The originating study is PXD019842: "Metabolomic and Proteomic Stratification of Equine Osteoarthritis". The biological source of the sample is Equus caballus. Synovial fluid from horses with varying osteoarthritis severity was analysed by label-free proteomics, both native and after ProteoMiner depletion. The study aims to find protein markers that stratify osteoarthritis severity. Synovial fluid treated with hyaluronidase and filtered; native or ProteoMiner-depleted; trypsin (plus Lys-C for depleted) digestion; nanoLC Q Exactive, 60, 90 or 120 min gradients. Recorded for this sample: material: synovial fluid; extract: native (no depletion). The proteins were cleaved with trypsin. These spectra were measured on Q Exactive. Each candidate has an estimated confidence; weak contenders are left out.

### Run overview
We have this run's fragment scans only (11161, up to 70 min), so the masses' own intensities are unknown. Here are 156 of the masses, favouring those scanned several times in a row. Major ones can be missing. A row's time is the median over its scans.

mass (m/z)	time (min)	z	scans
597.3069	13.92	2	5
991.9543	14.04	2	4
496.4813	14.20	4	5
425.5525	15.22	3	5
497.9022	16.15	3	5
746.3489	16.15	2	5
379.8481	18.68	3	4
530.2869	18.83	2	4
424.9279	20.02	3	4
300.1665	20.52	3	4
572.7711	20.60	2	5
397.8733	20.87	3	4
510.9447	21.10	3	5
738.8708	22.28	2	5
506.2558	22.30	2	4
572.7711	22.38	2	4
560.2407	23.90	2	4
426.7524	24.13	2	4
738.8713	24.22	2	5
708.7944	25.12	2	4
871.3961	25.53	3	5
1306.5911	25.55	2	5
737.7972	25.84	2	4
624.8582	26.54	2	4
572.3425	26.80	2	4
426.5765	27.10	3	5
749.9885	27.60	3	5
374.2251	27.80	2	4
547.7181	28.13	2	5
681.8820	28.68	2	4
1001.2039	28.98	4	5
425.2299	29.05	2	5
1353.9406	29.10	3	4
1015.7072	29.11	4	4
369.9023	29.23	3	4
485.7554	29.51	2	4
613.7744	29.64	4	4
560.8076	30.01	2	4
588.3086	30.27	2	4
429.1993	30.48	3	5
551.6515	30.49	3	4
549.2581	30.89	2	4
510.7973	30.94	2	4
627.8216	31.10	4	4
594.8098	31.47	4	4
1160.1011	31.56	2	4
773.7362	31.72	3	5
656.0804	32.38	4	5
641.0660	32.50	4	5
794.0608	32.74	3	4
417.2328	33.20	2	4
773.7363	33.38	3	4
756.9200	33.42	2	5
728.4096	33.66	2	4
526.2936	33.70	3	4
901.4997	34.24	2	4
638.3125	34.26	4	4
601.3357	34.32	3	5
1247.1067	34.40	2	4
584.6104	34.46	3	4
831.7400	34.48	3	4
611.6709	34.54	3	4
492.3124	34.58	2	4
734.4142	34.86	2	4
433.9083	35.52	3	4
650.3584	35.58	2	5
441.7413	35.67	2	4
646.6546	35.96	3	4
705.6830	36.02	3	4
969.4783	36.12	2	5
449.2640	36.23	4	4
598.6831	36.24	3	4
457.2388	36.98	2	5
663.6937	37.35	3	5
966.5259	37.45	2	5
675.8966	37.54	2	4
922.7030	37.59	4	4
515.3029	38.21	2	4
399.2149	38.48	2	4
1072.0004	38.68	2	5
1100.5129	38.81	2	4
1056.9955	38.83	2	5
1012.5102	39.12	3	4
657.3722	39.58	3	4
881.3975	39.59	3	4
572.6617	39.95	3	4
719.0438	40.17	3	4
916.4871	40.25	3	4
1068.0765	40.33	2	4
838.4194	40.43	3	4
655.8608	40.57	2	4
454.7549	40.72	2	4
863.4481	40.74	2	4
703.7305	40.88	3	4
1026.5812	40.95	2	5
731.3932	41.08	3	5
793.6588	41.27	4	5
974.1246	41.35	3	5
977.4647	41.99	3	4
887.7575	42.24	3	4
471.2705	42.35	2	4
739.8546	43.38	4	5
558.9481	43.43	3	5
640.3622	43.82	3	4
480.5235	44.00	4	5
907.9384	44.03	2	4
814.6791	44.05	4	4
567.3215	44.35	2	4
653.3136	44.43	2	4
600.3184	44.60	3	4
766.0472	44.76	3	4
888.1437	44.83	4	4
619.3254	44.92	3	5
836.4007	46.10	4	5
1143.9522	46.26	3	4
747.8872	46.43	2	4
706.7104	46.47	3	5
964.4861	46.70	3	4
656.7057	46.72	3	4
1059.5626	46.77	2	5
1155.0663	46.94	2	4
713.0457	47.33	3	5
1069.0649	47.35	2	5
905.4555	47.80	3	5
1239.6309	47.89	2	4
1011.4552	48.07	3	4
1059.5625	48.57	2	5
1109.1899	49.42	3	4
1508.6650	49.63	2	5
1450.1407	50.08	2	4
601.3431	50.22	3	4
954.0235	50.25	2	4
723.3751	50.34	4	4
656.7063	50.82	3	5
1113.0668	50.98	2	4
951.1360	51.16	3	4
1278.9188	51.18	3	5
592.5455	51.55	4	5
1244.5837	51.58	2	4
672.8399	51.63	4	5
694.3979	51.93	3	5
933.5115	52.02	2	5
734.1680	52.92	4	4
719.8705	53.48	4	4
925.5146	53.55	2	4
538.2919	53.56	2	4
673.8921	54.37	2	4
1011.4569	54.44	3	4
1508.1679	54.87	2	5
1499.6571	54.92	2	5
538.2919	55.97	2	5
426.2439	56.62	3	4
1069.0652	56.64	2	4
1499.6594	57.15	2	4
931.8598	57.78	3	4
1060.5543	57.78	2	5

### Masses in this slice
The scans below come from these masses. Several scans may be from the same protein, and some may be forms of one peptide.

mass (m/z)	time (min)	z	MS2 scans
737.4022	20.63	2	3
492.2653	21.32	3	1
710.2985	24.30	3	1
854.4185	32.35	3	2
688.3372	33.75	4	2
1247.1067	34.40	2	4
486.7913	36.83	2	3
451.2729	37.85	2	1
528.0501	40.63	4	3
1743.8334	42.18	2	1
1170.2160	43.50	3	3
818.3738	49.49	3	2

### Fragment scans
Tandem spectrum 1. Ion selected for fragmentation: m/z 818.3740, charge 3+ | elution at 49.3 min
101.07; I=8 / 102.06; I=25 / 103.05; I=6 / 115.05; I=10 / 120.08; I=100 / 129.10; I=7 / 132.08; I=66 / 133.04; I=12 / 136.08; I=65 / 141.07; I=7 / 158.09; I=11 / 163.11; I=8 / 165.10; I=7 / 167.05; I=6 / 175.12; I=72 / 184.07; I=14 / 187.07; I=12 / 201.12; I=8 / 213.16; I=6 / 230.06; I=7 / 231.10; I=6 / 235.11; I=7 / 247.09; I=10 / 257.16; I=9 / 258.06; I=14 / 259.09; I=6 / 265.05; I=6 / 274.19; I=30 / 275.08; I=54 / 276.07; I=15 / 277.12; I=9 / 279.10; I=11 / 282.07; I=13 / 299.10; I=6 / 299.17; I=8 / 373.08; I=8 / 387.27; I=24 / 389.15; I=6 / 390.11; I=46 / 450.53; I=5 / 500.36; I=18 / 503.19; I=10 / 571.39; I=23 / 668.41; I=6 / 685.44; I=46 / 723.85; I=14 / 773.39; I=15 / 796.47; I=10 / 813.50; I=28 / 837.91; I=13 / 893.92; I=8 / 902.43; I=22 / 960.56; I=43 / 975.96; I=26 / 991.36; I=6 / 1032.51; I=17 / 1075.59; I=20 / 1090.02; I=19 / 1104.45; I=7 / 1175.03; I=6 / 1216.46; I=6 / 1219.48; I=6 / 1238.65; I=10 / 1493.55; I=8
Best hit: NC(+57.02)DLFEEVGEYDFQNALIVR with a sodium ion in place of a proton (+21.982 Da) (unlocalised)
Confidence in the match: 90%
Protein: Albumin (ALB, P35747)
Assigned peaks: y1 = 175.12; y2 = 274.19; y3 = 387.27; y4 = 500.36; y5 = 571.39; y6 = 685.44; y7 = 813.50; y8 = 960.56; y9 = 1075.59; y10 = 1238.65; y12 2+ = 723.85; y13 2+ = 773.39; y14 2+ = 837.91; y15 2+ = 902.43; y16 2+ = 975.96; y17 2+ = 1032.51; y18 2+ = 1090.02; b2 = 275.08; b3 = 390.11; b4 = 503.19; b12 = 1493.55; y1-NH3 = 158.09; y2-NH3 = 257.16; y6-NH3 = 668.41; y7-NH3 = 796.47; y15-NH3 2+ = 893.92; b2-NH3 = 258.06; b3-NH3 = 373.08; a2 = 247.09; IV internal = 213.16; EE-CO internal = 231.10; EE internal = 259.09; C(+57.02)D internal = 276.07; FE internal = 277.12; YD internal = 279.10; NAL internal = 299.17; C(+57.02)DL internal = 389.15; imm. Q = 101.07; imm. E = 102.06; imm. F = 120.08; imm. C(cam) = 133.04; imm. Y = 136.08

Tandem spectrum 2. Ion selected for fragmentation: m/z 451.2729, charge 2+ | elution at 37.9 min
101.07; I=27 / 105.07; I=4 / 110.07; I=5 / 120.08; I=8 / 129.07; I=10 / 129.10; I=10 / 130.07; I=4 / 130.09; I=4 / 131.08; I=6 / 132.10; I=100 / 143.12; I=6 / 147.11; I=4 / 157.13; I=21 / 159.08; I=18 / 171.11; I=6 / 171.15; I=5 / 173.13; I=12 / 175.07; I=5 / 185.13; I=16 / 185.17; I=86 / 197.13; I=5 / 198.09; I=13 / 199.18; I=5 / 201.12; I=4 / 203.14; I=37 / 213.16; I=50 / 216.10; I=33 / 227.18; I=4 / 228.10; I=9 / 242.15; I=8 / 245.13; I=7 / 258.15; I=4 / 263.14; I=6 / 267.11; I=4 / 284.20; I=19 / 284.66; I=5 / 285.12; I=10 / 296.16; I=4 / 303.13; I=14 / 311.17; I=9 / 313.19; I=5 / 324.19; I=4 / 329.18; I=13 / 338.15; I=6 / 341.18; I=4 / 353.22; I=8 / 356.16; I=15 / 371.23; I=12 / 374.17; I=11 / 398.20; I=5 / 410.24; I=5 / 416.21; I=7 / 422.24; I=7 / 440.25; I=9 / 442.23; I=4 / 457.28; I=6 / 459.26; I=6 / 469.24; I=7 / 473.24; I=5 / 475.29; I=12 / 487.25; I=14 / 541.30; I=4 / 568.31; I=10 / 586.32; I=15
Best hit: LVASSQLAL
Confidence in the match: 99%
Protein: Albumin (ALB, P35747)
Assigned peaks: y1 = 132.10; y2 = 203.14; b2 = 213.16; b3 = 284.20; b4 = 371.23; b6 = 586.32; y2-H2O = 185.13; b4-H2O = 353.22; b5-H2O = 440.25; b6-H2O = 568.31; a2 = 185.17; AS-CO internal = 131.08; VA-CO internal = 143.12; AS internal = 159.08; VA internal = 171.11; SS internal = 175.07; SQ-H2O internal = 198.09; SQ internal = 216.10; QL internal = 242.15; VAS internal = 258.15; SSQ-H2O internal = 285.12; SSQ internal = 303.13; SQL-H2O internal = 311.17; QLA internal = 313.19; SQL internal = 329.18; ASSQ internal = 374.17; SSQL internal = 416.21; imm. Q = 101.07

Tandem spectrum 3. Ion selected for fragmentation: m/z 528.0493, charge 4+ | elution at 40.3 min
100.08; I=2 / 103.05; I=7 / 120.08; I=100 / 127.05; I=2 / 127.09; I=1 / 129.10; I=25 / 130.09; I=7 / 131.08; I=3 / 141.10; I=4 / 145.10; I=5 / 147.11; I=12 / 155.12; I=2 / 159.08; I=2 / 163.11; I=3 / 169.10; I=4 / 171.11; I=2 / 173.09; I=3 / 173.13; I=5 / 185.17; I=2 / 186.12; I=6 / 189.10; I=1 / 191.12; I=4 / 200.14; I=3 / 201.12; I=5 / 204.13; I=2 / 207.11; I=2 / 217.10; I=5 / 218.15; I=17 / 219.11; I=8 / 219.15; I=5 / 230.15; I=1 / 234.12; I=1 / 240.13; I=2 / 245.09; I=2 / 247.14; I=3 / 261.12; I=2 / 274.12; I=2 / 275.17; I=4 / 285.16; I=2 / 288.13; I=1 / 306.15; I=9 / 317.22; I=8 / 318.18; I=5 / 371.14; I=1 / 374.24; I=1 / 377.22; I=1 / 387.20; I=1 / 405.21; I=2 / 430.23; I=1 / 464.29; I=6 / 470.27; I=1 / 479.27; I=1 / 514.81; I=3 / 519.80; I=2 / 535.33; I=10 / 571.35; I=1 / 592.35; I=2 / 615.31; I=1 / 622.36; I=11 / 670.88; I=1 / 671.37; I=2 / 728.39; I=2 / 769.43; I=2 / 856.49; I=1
Best hit: (+57.02)-ATKEQLKTVLGNFSAFVAK
Confidence in the match: 35%
Could also be: ATK(+57.02)EQLKTVLGNFSAFVAK - 15%; ATKEQLK(+57.02)TVLGNFSAFVAK - 15%; ATKE(+57.02)QLKTVLGNFSAFVAK - 10%
Localization is not certain.
Protein: Albumin (ALB, P35747), if the peptide is right
Assigned peaks for the first candidate: y1 = 147.11; y2 = 218.15; y3 = 317.22; y4 = 464.29; y5 = 535.33; y6 = 622.36; y7 = 769.43; b5 = 615.31; b6 = 728.39; b7 = 856.49; b8 2+ = 479.27; b12 2+ = 670.88; y1-H2O = 129.10; y1-NH3 = 130.09; y2-H2O = 200.14; y2-NH3 = 201.12; b8-H2O 2+ = 470.27; b9-H2O 2+ = 519.80; SA-CO internal = 131.08; SA internal = 159.08; LG internal = 171.11; AF-CO internal = 191.12; AF internal = 219.11; FV-CO internal = 219.15; TK internal = 230.15; FV internal = 247.14; LGN internal = 285.16; FSA-H2O internal = 288.13; FSA internal = 306.15; AFV internal = 318.18; SAFV internal = 405.21; imm. F = 120.08

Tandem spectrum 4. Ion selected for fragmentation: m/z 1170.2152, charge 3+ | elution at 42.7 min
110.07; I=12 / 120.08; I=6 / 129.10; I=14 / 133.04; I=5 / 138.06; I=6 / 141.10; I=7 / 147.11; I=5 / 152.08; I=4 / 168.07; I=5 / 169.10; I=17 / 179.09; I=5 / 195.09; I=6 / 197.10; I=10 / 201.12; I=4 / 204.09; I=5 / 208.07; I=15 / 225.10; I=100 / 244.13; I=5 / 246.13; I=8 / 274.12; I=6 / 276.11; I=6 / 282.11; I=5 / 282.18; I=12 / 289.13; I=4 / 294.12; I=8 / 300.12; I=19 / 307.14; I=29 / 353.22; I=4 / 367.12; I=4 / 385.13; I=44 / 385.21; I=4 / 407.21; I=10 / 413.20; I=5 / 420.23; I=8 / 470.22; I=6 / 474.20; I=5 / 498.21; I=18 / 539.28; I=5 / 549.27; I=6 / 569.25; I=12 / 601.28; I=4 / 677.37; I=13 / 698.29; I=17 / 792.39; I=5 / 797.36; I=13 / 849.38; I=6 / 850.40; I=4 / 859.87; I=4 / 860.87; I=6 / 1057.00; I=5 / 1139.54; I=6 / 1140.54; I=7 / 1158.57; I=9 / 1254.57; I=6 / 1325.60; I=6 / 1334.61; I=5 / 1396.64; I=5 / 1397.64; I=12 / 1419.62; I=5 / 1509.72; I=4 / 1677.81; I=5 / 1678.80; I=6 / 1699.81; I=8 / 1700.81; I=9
Best hit: SHC(+57.02)IAEVKEDDLPSDLPALAADFAEDKEIC(+57.02)K with a sodium ion in place of a proton (+21.982 Da); the site is not settled
Confidence in the match: 90%
Protein: Albumin (ALB, P35747)
Assigned peaks: y1 = 147.11; y2 = 307.14; y3 = 420.23; y4 = 549.27; y5 = 677.37; y6 = 792.39; y9 = 1139.54; y10 = 1254.57; y11 = 1325.60; y12 = 1396.64; y13 = 1509.72; y15 = 1677.81; b2 = 225.10; b3 = 385.13; b4 = 498.21; b5 = 569.25; b6 = 698.29; b7 = 797.36; b12 = 1419.62; b15 2+ = 859.87; b19 2+ = 1057.00; y1-H2O = 129.10; y2-H2O = 289.13; b3-H2O = 367.12; a2 = 197.10; a4 = 470.22; PA-CO internal = 141.10; PA internal = 169.10; DK internal = 244.13; C(+57.02)I-CO internal = 246.13; C(+57.02)I internal = 274.12; PSD-H2O internal = 282.11; LPA internal = 282.18; PSD internal = 300.12; PALA internal = 353.22; DLPS internal = 413.20; C(+57.02)IAE internal = 474.20; PALAAD internal = 539.28; imm. H = 110.07; imm. F = 120.08; imm. C(cam) = 133.04; y9 13C = 1140.54; y15 13C = 1678.80

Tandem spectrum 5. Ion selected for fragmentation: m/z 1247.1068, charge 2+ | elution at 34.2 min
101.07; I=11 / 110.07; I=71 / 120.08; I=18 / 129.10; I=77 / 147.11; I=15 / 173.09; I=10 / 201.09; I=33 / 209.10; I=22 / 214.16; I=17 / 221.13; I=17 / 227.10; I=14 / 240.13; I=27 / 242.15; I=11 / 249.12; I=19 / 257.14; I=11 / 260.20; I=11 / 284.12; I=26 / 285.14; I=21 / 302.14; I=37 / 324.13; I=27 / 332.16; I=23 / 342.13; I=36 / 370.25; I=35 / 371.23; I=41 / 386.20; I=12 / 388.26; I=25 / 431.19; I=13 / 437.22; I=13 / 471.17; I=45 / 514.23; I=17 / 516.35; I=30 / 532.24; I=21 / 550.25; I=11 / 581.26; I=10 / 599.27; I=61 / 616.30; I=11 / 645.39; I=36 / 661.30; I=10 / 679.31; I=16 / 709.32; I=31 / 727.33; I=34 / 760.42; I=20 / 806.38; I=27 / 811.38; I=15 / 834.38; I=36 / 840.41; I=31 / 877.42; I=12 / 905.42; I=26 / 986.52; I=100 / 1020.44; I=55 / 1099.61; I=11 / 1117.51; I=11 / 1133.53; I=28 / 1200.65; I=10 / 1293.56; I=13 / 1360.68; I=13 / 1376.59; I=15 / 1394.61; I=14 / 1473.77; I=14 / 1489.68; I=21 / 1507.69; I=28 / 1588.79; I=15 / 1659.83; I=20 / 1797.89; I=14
Best hit: AETFTFHADIC(+57.02)TLPEDEKQIK
Confidence in the match: 99%
Protein: Albumin (ALB, P35747)
Assigned peaks: y1 = 147.11; y2 = 260.20; y3 = 388.26; y4 = 516.35; y5 = 645.39; y6 = 760.42; y8 = 986.52; y9 = 1099.61; y10 = 1200.65; y11 = 1360.68; y12 = 1473.77; y13 = 1588.79; y14 = 1659.83; b2 = 201.09; b3 = 302.14; b5 = 550.25; b7 = 834.38; b8 = 905.42; b9 = 1020.44; b10 = 1133.53; b11 = 1293.56; b12 = 1394.61; b13 = 1507.69; b19 2+ = 1117.51; y1-H2O = 129.10; y3-H2O = 370.25; y3-NH3 = 371.23; b3-H2O = 284.12; b4-H2O = 431.19; b5-H2O = 532.24; b6-H2O = 679.31; b12-H2O = 1376.59; b13-H2O = 1489.68; a2 = 173.09; a7 = 806.38; a8 = 877.42; HA internal = 209.10; QI-CO internal = 214.16; TF-CO internal = 221.13; PE internal = 227.10; QI internal = 242.15; TF internal = 249.12; FH-CO internal = 257.14; FH internal = 285.14; HAD internal = 324.13; PED internal = 342.13; EKQ internal = 386.20; HADI internal = 437.22; PEDE internal = 471.17; PEDEK internal = 599.27; PEDEKQ internal = 727.33; imm. Q = 101.07; imm. H = 110.07; imm. F = 120.08

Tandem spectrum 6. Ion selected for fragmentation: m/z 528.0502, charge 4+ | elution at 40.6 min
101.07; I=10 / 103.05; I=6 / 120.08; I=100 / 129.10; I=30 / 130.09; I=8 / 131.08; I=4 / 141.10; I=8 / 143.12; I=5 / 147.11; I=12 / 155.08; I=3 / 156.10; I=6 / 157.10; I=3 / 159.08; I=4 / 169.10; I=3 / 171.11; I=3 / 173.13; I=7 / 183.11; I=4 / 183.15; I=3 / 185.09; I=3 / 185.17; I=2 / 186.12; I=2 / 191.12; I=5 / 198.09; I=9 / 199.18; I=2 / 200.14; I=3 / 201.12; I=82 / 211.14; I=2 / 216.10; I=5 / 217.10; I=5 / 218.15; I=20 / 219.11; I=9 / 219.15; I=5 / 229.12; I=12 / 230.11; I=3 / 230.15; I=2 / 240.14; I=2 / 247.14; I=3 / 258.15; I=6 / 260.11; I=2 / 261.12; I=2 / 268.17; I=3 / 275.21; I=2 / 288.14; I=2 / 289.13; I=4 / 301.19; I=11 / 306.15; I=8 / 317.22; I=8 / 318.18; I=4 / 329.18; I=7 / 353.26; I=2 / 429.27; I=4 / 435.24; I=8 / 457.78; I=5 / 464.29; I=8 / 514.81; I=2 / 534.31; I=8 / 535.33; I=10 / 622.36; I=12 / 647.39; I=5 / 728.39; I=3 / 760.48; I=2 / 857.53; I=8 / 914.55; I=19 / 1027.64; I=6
Best hit: (+57.02)-ATKEQLKTVLGNFSAFVAK
Confidence in the match: 35%
Protein: Albumin (ALB, P35747), if the peptide is right
Assigned peaks: y1 = 147.11; y2 = 218.15; y3 = 317.22; y4 = 464.29; y5 = 535.33; y5 2+ = 268.17; y6 = 622.36; b2 = 230.11; b6 = 728.39; y1-H2O = 129.10; y1-NH3 = 130.09; y2-H2O = 200.14; y2-NH3 = 201.12; a1 = 101.07; SA-CO internal = 131.08; LG-CO internal = 143.12; SA internal = 159.08; LG internal = 171.11; AF-CO internal = 191.12; AF internal = 219.11; FV-CO internal = 219.15; TK internal = 230.15; KE-H2O internal = 240.14; FV internal = 247.14; KE internal = 258.15; FSA-H2O internal = 288.14; FSA internal = 306.15; AFV internal = 318.18; imm. F = 120.08

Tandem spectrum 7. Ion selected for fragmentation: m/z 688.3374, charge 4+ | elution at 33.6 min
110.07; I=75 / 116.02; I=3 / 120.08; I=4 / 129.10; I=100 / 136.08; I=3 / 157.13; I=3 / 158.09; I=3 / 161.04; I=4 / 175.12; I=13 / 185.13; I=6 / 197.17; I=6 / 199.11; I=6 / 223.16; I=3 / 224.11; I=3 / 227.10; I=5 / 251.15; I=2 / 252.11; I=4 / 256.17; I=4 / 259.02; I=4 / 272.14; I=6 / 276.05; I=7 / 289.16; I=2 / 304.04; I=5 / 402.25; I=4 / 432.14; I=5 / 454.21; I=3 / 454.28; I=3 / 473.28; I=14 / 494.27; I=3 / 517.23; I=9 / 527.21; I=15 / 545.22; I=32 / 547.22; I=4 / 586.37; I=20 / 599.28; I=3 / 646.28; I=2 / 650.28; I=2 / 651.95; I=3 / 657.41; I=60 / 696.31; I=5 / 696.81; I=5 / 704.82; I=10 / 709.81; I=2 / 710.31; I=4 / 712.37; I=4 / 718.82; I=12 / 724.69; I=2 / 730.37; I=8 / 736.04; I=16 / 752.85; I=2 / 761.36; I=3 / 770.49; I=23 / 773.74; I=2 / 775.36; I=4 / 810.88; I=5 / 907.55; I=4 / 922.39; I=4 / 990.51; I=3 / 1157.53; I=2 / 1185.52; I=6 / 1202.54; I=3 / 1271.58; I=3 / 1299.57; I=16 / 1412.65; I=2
Best hit: no peptide assigned

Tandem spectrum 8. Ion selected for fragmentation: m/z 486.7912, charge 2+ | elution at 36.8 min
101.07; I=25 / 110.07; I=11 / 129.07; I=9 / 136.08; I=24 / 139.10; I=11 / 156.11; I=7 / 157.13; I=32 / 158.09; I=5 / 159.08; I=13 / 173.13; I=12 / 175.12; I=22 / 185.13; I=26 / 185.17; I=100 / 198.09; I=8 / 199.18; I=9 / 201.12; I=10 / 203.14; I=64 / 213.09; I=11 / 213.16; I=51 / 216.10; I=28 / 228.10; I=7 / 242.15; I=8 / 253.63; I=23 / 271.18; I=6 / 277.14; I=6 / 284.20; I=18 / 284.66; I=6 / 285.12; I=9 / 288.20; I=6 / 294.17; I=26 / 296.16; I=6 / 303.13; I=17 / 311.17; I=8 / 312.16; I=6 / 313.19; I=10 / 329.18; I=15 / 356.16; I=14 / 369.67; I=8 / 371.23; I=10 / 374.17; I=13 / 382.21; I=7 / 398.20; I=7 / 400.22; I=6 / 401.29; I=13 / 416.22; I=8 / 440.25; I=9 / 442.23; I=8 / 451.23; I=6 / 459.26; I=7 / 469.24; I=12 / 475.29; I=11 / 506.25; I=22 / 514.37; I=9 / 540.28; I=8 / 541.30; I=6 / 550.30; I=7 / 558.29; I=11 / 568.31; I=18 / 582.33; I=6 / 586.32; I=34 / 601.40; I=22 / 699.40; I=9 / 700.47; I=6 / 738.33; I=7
Against scan 2, the neutral mass is about 71.04 Da heavier. Recurring here: that scan's b2, b3, b4 and b6. Shifted by that mass: that scan's y1 to 203.14 (y2 here).
Best hit: LVASSQLALA
Confidence in the match: 99%
Protein: Albumin (ALB, P35747)
Assigned peaks: y2 = 203.14; b2 = 213.16; b3 = 284.20; b4 = 371.23; b6 = 586.32; b7 = 699.40; y2-H2O = 185.13; b5-H2O = 440.25; b6-H2O = 568.31; a2 = 185.17; SSQ-H2O internal = 285.12; SSQ internal = 303.13; SQL-H2O internal = 311.17; QLA internal = 313.19; SQL internal = 329.18; ASSQ internal = 374.17; SQLA internal = 400.22; SSQL internal = 416.22; imm. Q = 101.07

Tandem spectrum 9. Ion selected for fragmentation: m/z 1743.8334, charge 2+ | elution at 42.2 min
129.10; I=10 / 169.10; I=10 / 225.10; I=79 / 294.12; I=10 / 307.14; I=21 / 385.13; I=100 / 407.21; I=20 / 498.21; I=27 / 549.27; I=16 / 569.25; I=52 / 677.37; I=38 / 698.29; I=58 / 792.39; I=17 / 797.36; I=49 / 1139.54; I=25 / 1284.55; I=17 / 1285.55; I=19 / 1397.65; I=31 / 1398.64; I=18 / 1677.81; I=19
Against scan 4, this peptide measures about 21.97 Da lighter. Shared peaks include that scan's b6, b7, y2, y4, y5, y6, y9 and y15.
Best hit: SHC(+57.02)IAEVKEDDLPSDLPALAADFAEDKEIC(+57.02)K
Confidence in the match: 90%
Protein: Albumin (ALB, P35747)
Assigned peaks: y2 = 307.14; y4 = 549.27; y5 = 677.37; y6 = 792.39; y9 = 1139.54; y15 = 1677.81; b2 = 225.10; b3 = 385.13; b4 = 498.21; b5 = 569.25; b6 = 698.29; b7 = 797.36; b11 = 1284.55; y1-H2O = 129.10; PA internal = 169.10; b11 13C = 1285.55

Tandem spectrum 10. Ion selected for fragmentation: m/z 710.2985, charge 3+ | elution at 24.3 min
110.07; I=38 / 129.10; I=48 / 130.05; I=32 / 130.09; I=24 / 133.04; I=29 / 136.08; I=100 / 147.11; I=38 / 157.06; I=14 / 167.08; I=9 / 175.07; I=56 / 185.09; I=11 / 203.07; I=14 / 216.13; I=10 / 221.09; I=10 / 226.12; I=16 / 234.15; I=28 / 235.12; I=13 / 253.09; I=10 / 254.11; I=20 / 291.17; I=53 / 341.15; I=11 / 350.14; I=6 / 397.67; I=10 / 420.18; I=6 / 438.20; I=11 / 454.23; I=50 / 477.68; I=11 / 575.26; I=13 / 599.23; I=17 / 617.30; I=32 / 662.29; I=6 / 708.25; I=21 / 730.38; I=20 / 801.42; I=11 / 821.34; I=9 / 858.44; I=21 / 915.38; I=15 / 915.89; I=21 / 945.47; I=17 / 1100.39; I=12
Best hit: DSPPQDHSC(+57.02)C(+57.02)SGALYYGSK
Confidence in the match: 99%
Protein: Inter-alpha-trypsin inhibitor heavy chain 2 (ITIH2, F7DAF6)
Assigned peaks: y1 = 147.11; y2 = 234.15; y3 = 291.17; y4 = 454.23; y5 = 617.30; y6 = 730.38; y7 = 801.42; y8 = 858.44; y9 = 945.47; y16 2+ = 915.38; b2 = 203.07; y1-H2O = 129.10; y1-NH3 = 130.09; y2-H2O = 216.13; a2 = 175.07; SP-H2O internal = 167.08; SP internal = 185.09; YG internal = 221.09; PQ internal = 226.12; DH internal = 253.09; PQD internal = 341.15; PPQD internal = 438.20; PPQDH internal = 575.26; PPQDHS internal = 662.29; imm. H = 110.07; imm. C(cam) = 133.04; imm. Y = 136.08; y16 2+ 13C = 915.89

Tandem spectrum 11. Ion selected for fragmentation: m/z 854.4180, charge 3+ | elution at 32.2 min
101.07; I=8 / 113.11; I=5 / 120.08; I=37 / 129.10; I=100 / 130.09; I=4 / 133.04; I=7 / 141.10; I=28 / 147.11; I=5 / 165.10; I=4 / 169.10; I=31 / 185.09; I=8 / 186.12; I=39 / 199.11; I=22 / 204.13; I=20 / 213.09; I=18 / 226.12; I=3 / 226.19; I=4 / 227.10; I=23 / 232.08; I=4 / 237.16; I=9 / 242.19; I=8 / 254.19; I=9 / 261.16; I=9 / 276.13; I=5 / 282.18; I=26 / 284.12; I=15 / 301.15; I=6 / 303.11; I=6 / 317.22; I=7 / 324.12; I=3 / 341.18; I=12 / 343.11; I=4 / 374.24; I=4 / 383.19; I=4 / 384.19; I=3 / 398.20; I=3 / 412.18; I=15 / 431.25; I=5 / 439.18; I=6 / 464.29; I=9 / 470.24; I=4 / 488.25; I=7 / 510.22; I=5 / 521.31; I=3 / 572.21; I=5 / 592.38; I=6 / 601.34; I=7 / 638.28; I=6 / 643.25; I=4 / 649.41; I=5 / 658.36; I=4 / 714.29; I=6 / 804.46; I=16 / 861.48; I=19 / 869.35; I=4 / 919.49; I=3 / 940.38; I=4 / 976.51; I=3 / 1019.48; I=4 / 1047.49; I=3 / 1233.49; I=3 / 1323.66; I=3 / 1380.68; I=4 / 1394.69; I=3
Best hit: LKPEPDAQC(+57.02)AAFQEDPDK(+57.02)FLGK
Confidence in the match: 20%
Could also be: LKPEPDAQC(+57.02)AAFQEDPD(+57.02)KFLGK - 10%; LKPEPD(+57.02)AQC(+57.02)AAFQEDPDKFLGK - 5%
Localization is not certain.
Protein: Albumin (ALB, P35747), if the peptide is right
Assigned peaks for the first candidate: y1 = 147.11; y2 = 204.13; y3 = 317.22; y4 = 464.29; y5 = 649.41; y7 = 861.48; y7 2+ = 431.25; y8 = 976.51; y11 = 1380.68; y18 2+ = 1047.49; b2 = 242.19; y1-H2O = 129.10; y1-NH3 = 130.09; y2-H2O = 186.12; imm. Q = 101.07; imm. F = 120.08; imm. C(cam) = 133.04

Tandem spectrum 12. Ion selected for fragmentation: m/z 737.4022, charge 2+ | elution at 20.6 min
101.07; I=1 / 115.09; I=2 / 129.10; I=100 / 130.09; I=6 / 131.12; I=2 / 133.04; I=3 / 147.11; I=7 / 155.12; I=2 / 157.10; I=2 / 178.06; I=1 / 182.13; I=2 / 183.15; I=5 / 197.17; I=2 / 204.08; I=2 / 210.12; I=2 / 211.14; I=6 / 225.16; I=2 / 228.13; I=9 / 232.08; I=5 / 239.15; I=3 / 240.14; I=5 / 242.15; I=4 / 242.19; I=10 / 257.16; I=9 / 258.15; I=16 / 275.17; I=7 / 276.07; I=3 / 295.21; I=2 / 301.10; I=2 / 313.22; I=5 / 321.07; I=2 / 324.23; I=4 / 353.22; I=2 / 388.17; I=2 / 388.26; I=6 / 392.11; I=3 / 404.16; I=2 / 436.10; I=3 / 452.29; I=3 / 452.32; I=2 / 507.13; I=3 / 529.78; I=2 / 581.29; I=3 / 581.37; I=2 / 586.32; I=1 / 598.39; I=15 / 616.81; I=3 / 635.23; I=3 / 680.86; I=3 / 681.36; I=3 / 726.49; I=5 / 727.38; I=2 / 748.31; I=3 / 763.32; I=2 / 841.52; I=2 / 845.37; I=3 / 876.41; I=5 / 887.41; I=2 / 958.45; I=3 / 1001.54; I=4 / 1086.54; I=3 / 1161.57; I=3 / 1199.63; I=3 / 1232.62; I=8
Best hit: LKAC(+57.02)C(+57.02)DKPLLQK
Confidence in the match: 99%
Protein: Albumin (ALB, P35747)
Assigned peaks: y1 = 147.11; y2 = 275.17; y3 = 388.26; y5 = 598.39; y6 = 726.49; y7 = 841.52; y8 = 1001.54; y9 = 1161.57; y9 2+ = 581.29; y10 = 1232.62; y10 2+ = 616.81; y11 2+ = 680.86; b2 = 242.19; b3 = 313.22; b6 = 748.31; b7 = 876.41; b9 = 1086.54; b10 = 1199.63; y1-H2O = 129.10; y1-NH3 = 130.09; y2-H2O = 257.16; y2-NH3 = 258.15; y5-NH3 = 581.37; b2-NH3 = 225.16; b3-H2O = 295.21; PLL internal = 324.23; AC(+57.02)C(+57.02) internal = 392.11; C(+57.02)DK internal = 404.16; C(+57.02)C(+57.02)D internal = 436.10; PLLQ internal = 452.29; KPLL internal = 452.32; AC(+57.02)C(+57.02)D internal = 507.13; imm. Q = 101.07; imm. C(cam) = 133.04; y11 2+ 13C = 681.36

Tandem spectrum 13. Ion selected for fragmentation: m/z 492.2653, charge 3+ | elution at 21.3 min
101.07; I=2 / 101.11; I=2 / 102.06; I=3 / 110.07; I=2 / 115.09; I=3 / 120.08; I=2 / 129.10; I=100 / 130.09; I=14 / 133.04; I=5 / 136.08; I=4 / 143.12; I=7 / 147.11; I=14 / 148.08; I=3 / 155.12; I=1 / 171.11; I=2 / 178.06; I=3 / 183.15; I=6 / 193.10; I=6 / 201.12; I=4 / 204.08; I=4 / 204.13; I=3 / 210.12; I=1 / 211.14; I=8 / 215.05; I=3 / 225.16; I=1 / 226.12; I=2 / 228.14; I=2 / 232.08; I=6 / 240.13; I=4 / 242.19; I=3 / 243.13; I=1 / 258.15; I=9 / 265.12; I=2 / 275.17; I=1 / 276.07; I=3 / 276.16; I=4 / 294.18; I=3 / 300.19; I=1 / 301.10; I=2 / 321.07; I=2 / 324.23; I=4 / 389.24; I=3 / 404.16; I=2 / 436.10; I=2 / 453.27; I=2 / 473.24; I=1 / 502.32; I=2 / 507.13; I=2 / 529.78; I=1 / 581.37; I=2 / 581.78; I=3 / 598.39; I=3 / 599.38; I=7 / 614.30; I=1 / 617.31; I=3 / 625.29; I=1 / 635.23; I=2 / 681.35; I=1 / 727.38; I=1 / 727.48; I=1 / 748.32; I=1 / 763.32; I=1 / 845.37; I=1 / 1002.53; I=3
Compared with scan 12, this peptide measures about 0.98 Da heavier. Shared peaks include that scan's b2, b6 and y1. Moved by the same mass: that scan's y2 to 276.16, y3 to 389.24, y5 to 599.38, y6 to 727.48, y8 to 1002.53.
Best hit: LKAC(+57.02)C(+57.02)DKPLLQ(+0.98)K
Confidence in the match: 98%
Protein: Albumin (ALB, P35747)
Assigned peaks: y1 = 147.11; y2 = 276.16; y3 = 389.24; y4 = 502.32; y5 = 599.38; y5 2+ = 300.19; y6 = 727.48; y8 = 1002.53; y9 2+ = 581.78; y10 2+ = 617.31; y11 2+ = 681.35; b2 = 242.19; b6 = 748.32; y1-H2O = 129.10; y1-NH3 = 130.09; y2-H2O = 258.15; b2-NH3 = 225.16; PLL internal = 324.23; C(+57.02)DK internal = 404.16; C(+57.02)C(+57.02)D internal = 436.10; PLLQ(+0.98) internal = 453.27; AC(+57.02)C(+57.02)D internal = 507.13; imm. K = 101.11; imm. C(cam) = 133.04

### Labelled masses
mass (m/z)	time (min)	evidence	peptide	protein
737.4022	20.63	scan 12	LKAC(+57.02)C(+57.02)DKPLLQK	ALB
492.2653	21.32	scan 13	LKAC(+57.02)C(+57.02)DKPLLQ(+0.98)K	ALB
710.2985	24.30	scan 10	DSPPQDHSC(+57.02)C(+57.02)SGALYYGSK	ITIH2
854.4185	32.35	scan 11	LKPEPDAQC(+57.02)AAFQEDPDK(+57.02)FLGK (only a guess)	ALB, if the peptide is right
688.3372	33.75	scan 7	unassigned	-
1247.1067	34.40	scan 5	AETFTFHADIC(+57.02)TLPEDEKQIK	ALB
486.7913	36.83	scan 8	LVASSQLALA	ALB
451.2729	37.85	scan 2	LVASSQLAL	ALB
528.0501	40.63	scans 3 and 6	(+57.02)-ATKEQLKTVLGNFSAFVAK (only a guess)	ALB, if the peptide is right
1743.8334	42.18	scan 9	SHC(+57.02)IAEVKEDDLPSDLPALAADFAEDKEIC(+57.02)K	ALB
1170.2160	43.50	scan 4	SHC(+57.02)IAEVKEDDLPSDLPALAADFAEDKEIC(+57.02)K + a sodium ion in place of a proton (+21.982 Da) (site open)	ALB
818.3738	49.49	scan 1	NC(+57.02)DLFEEVGEYDFQNALIVR and a sodium ion in place of a proton (+21.982 Da), position not fixed by the fragments	ALB

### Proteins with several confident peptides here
- Scans 1, 2, 4, 5, 8, 9, 12 and 13: 6 peptides of Albumin (ALB, P35747). These scans cover residues 298-340, 414-433, 527-547 and 598-607 of its 607 residues. Scans 3, 6 and 11 may belong here too.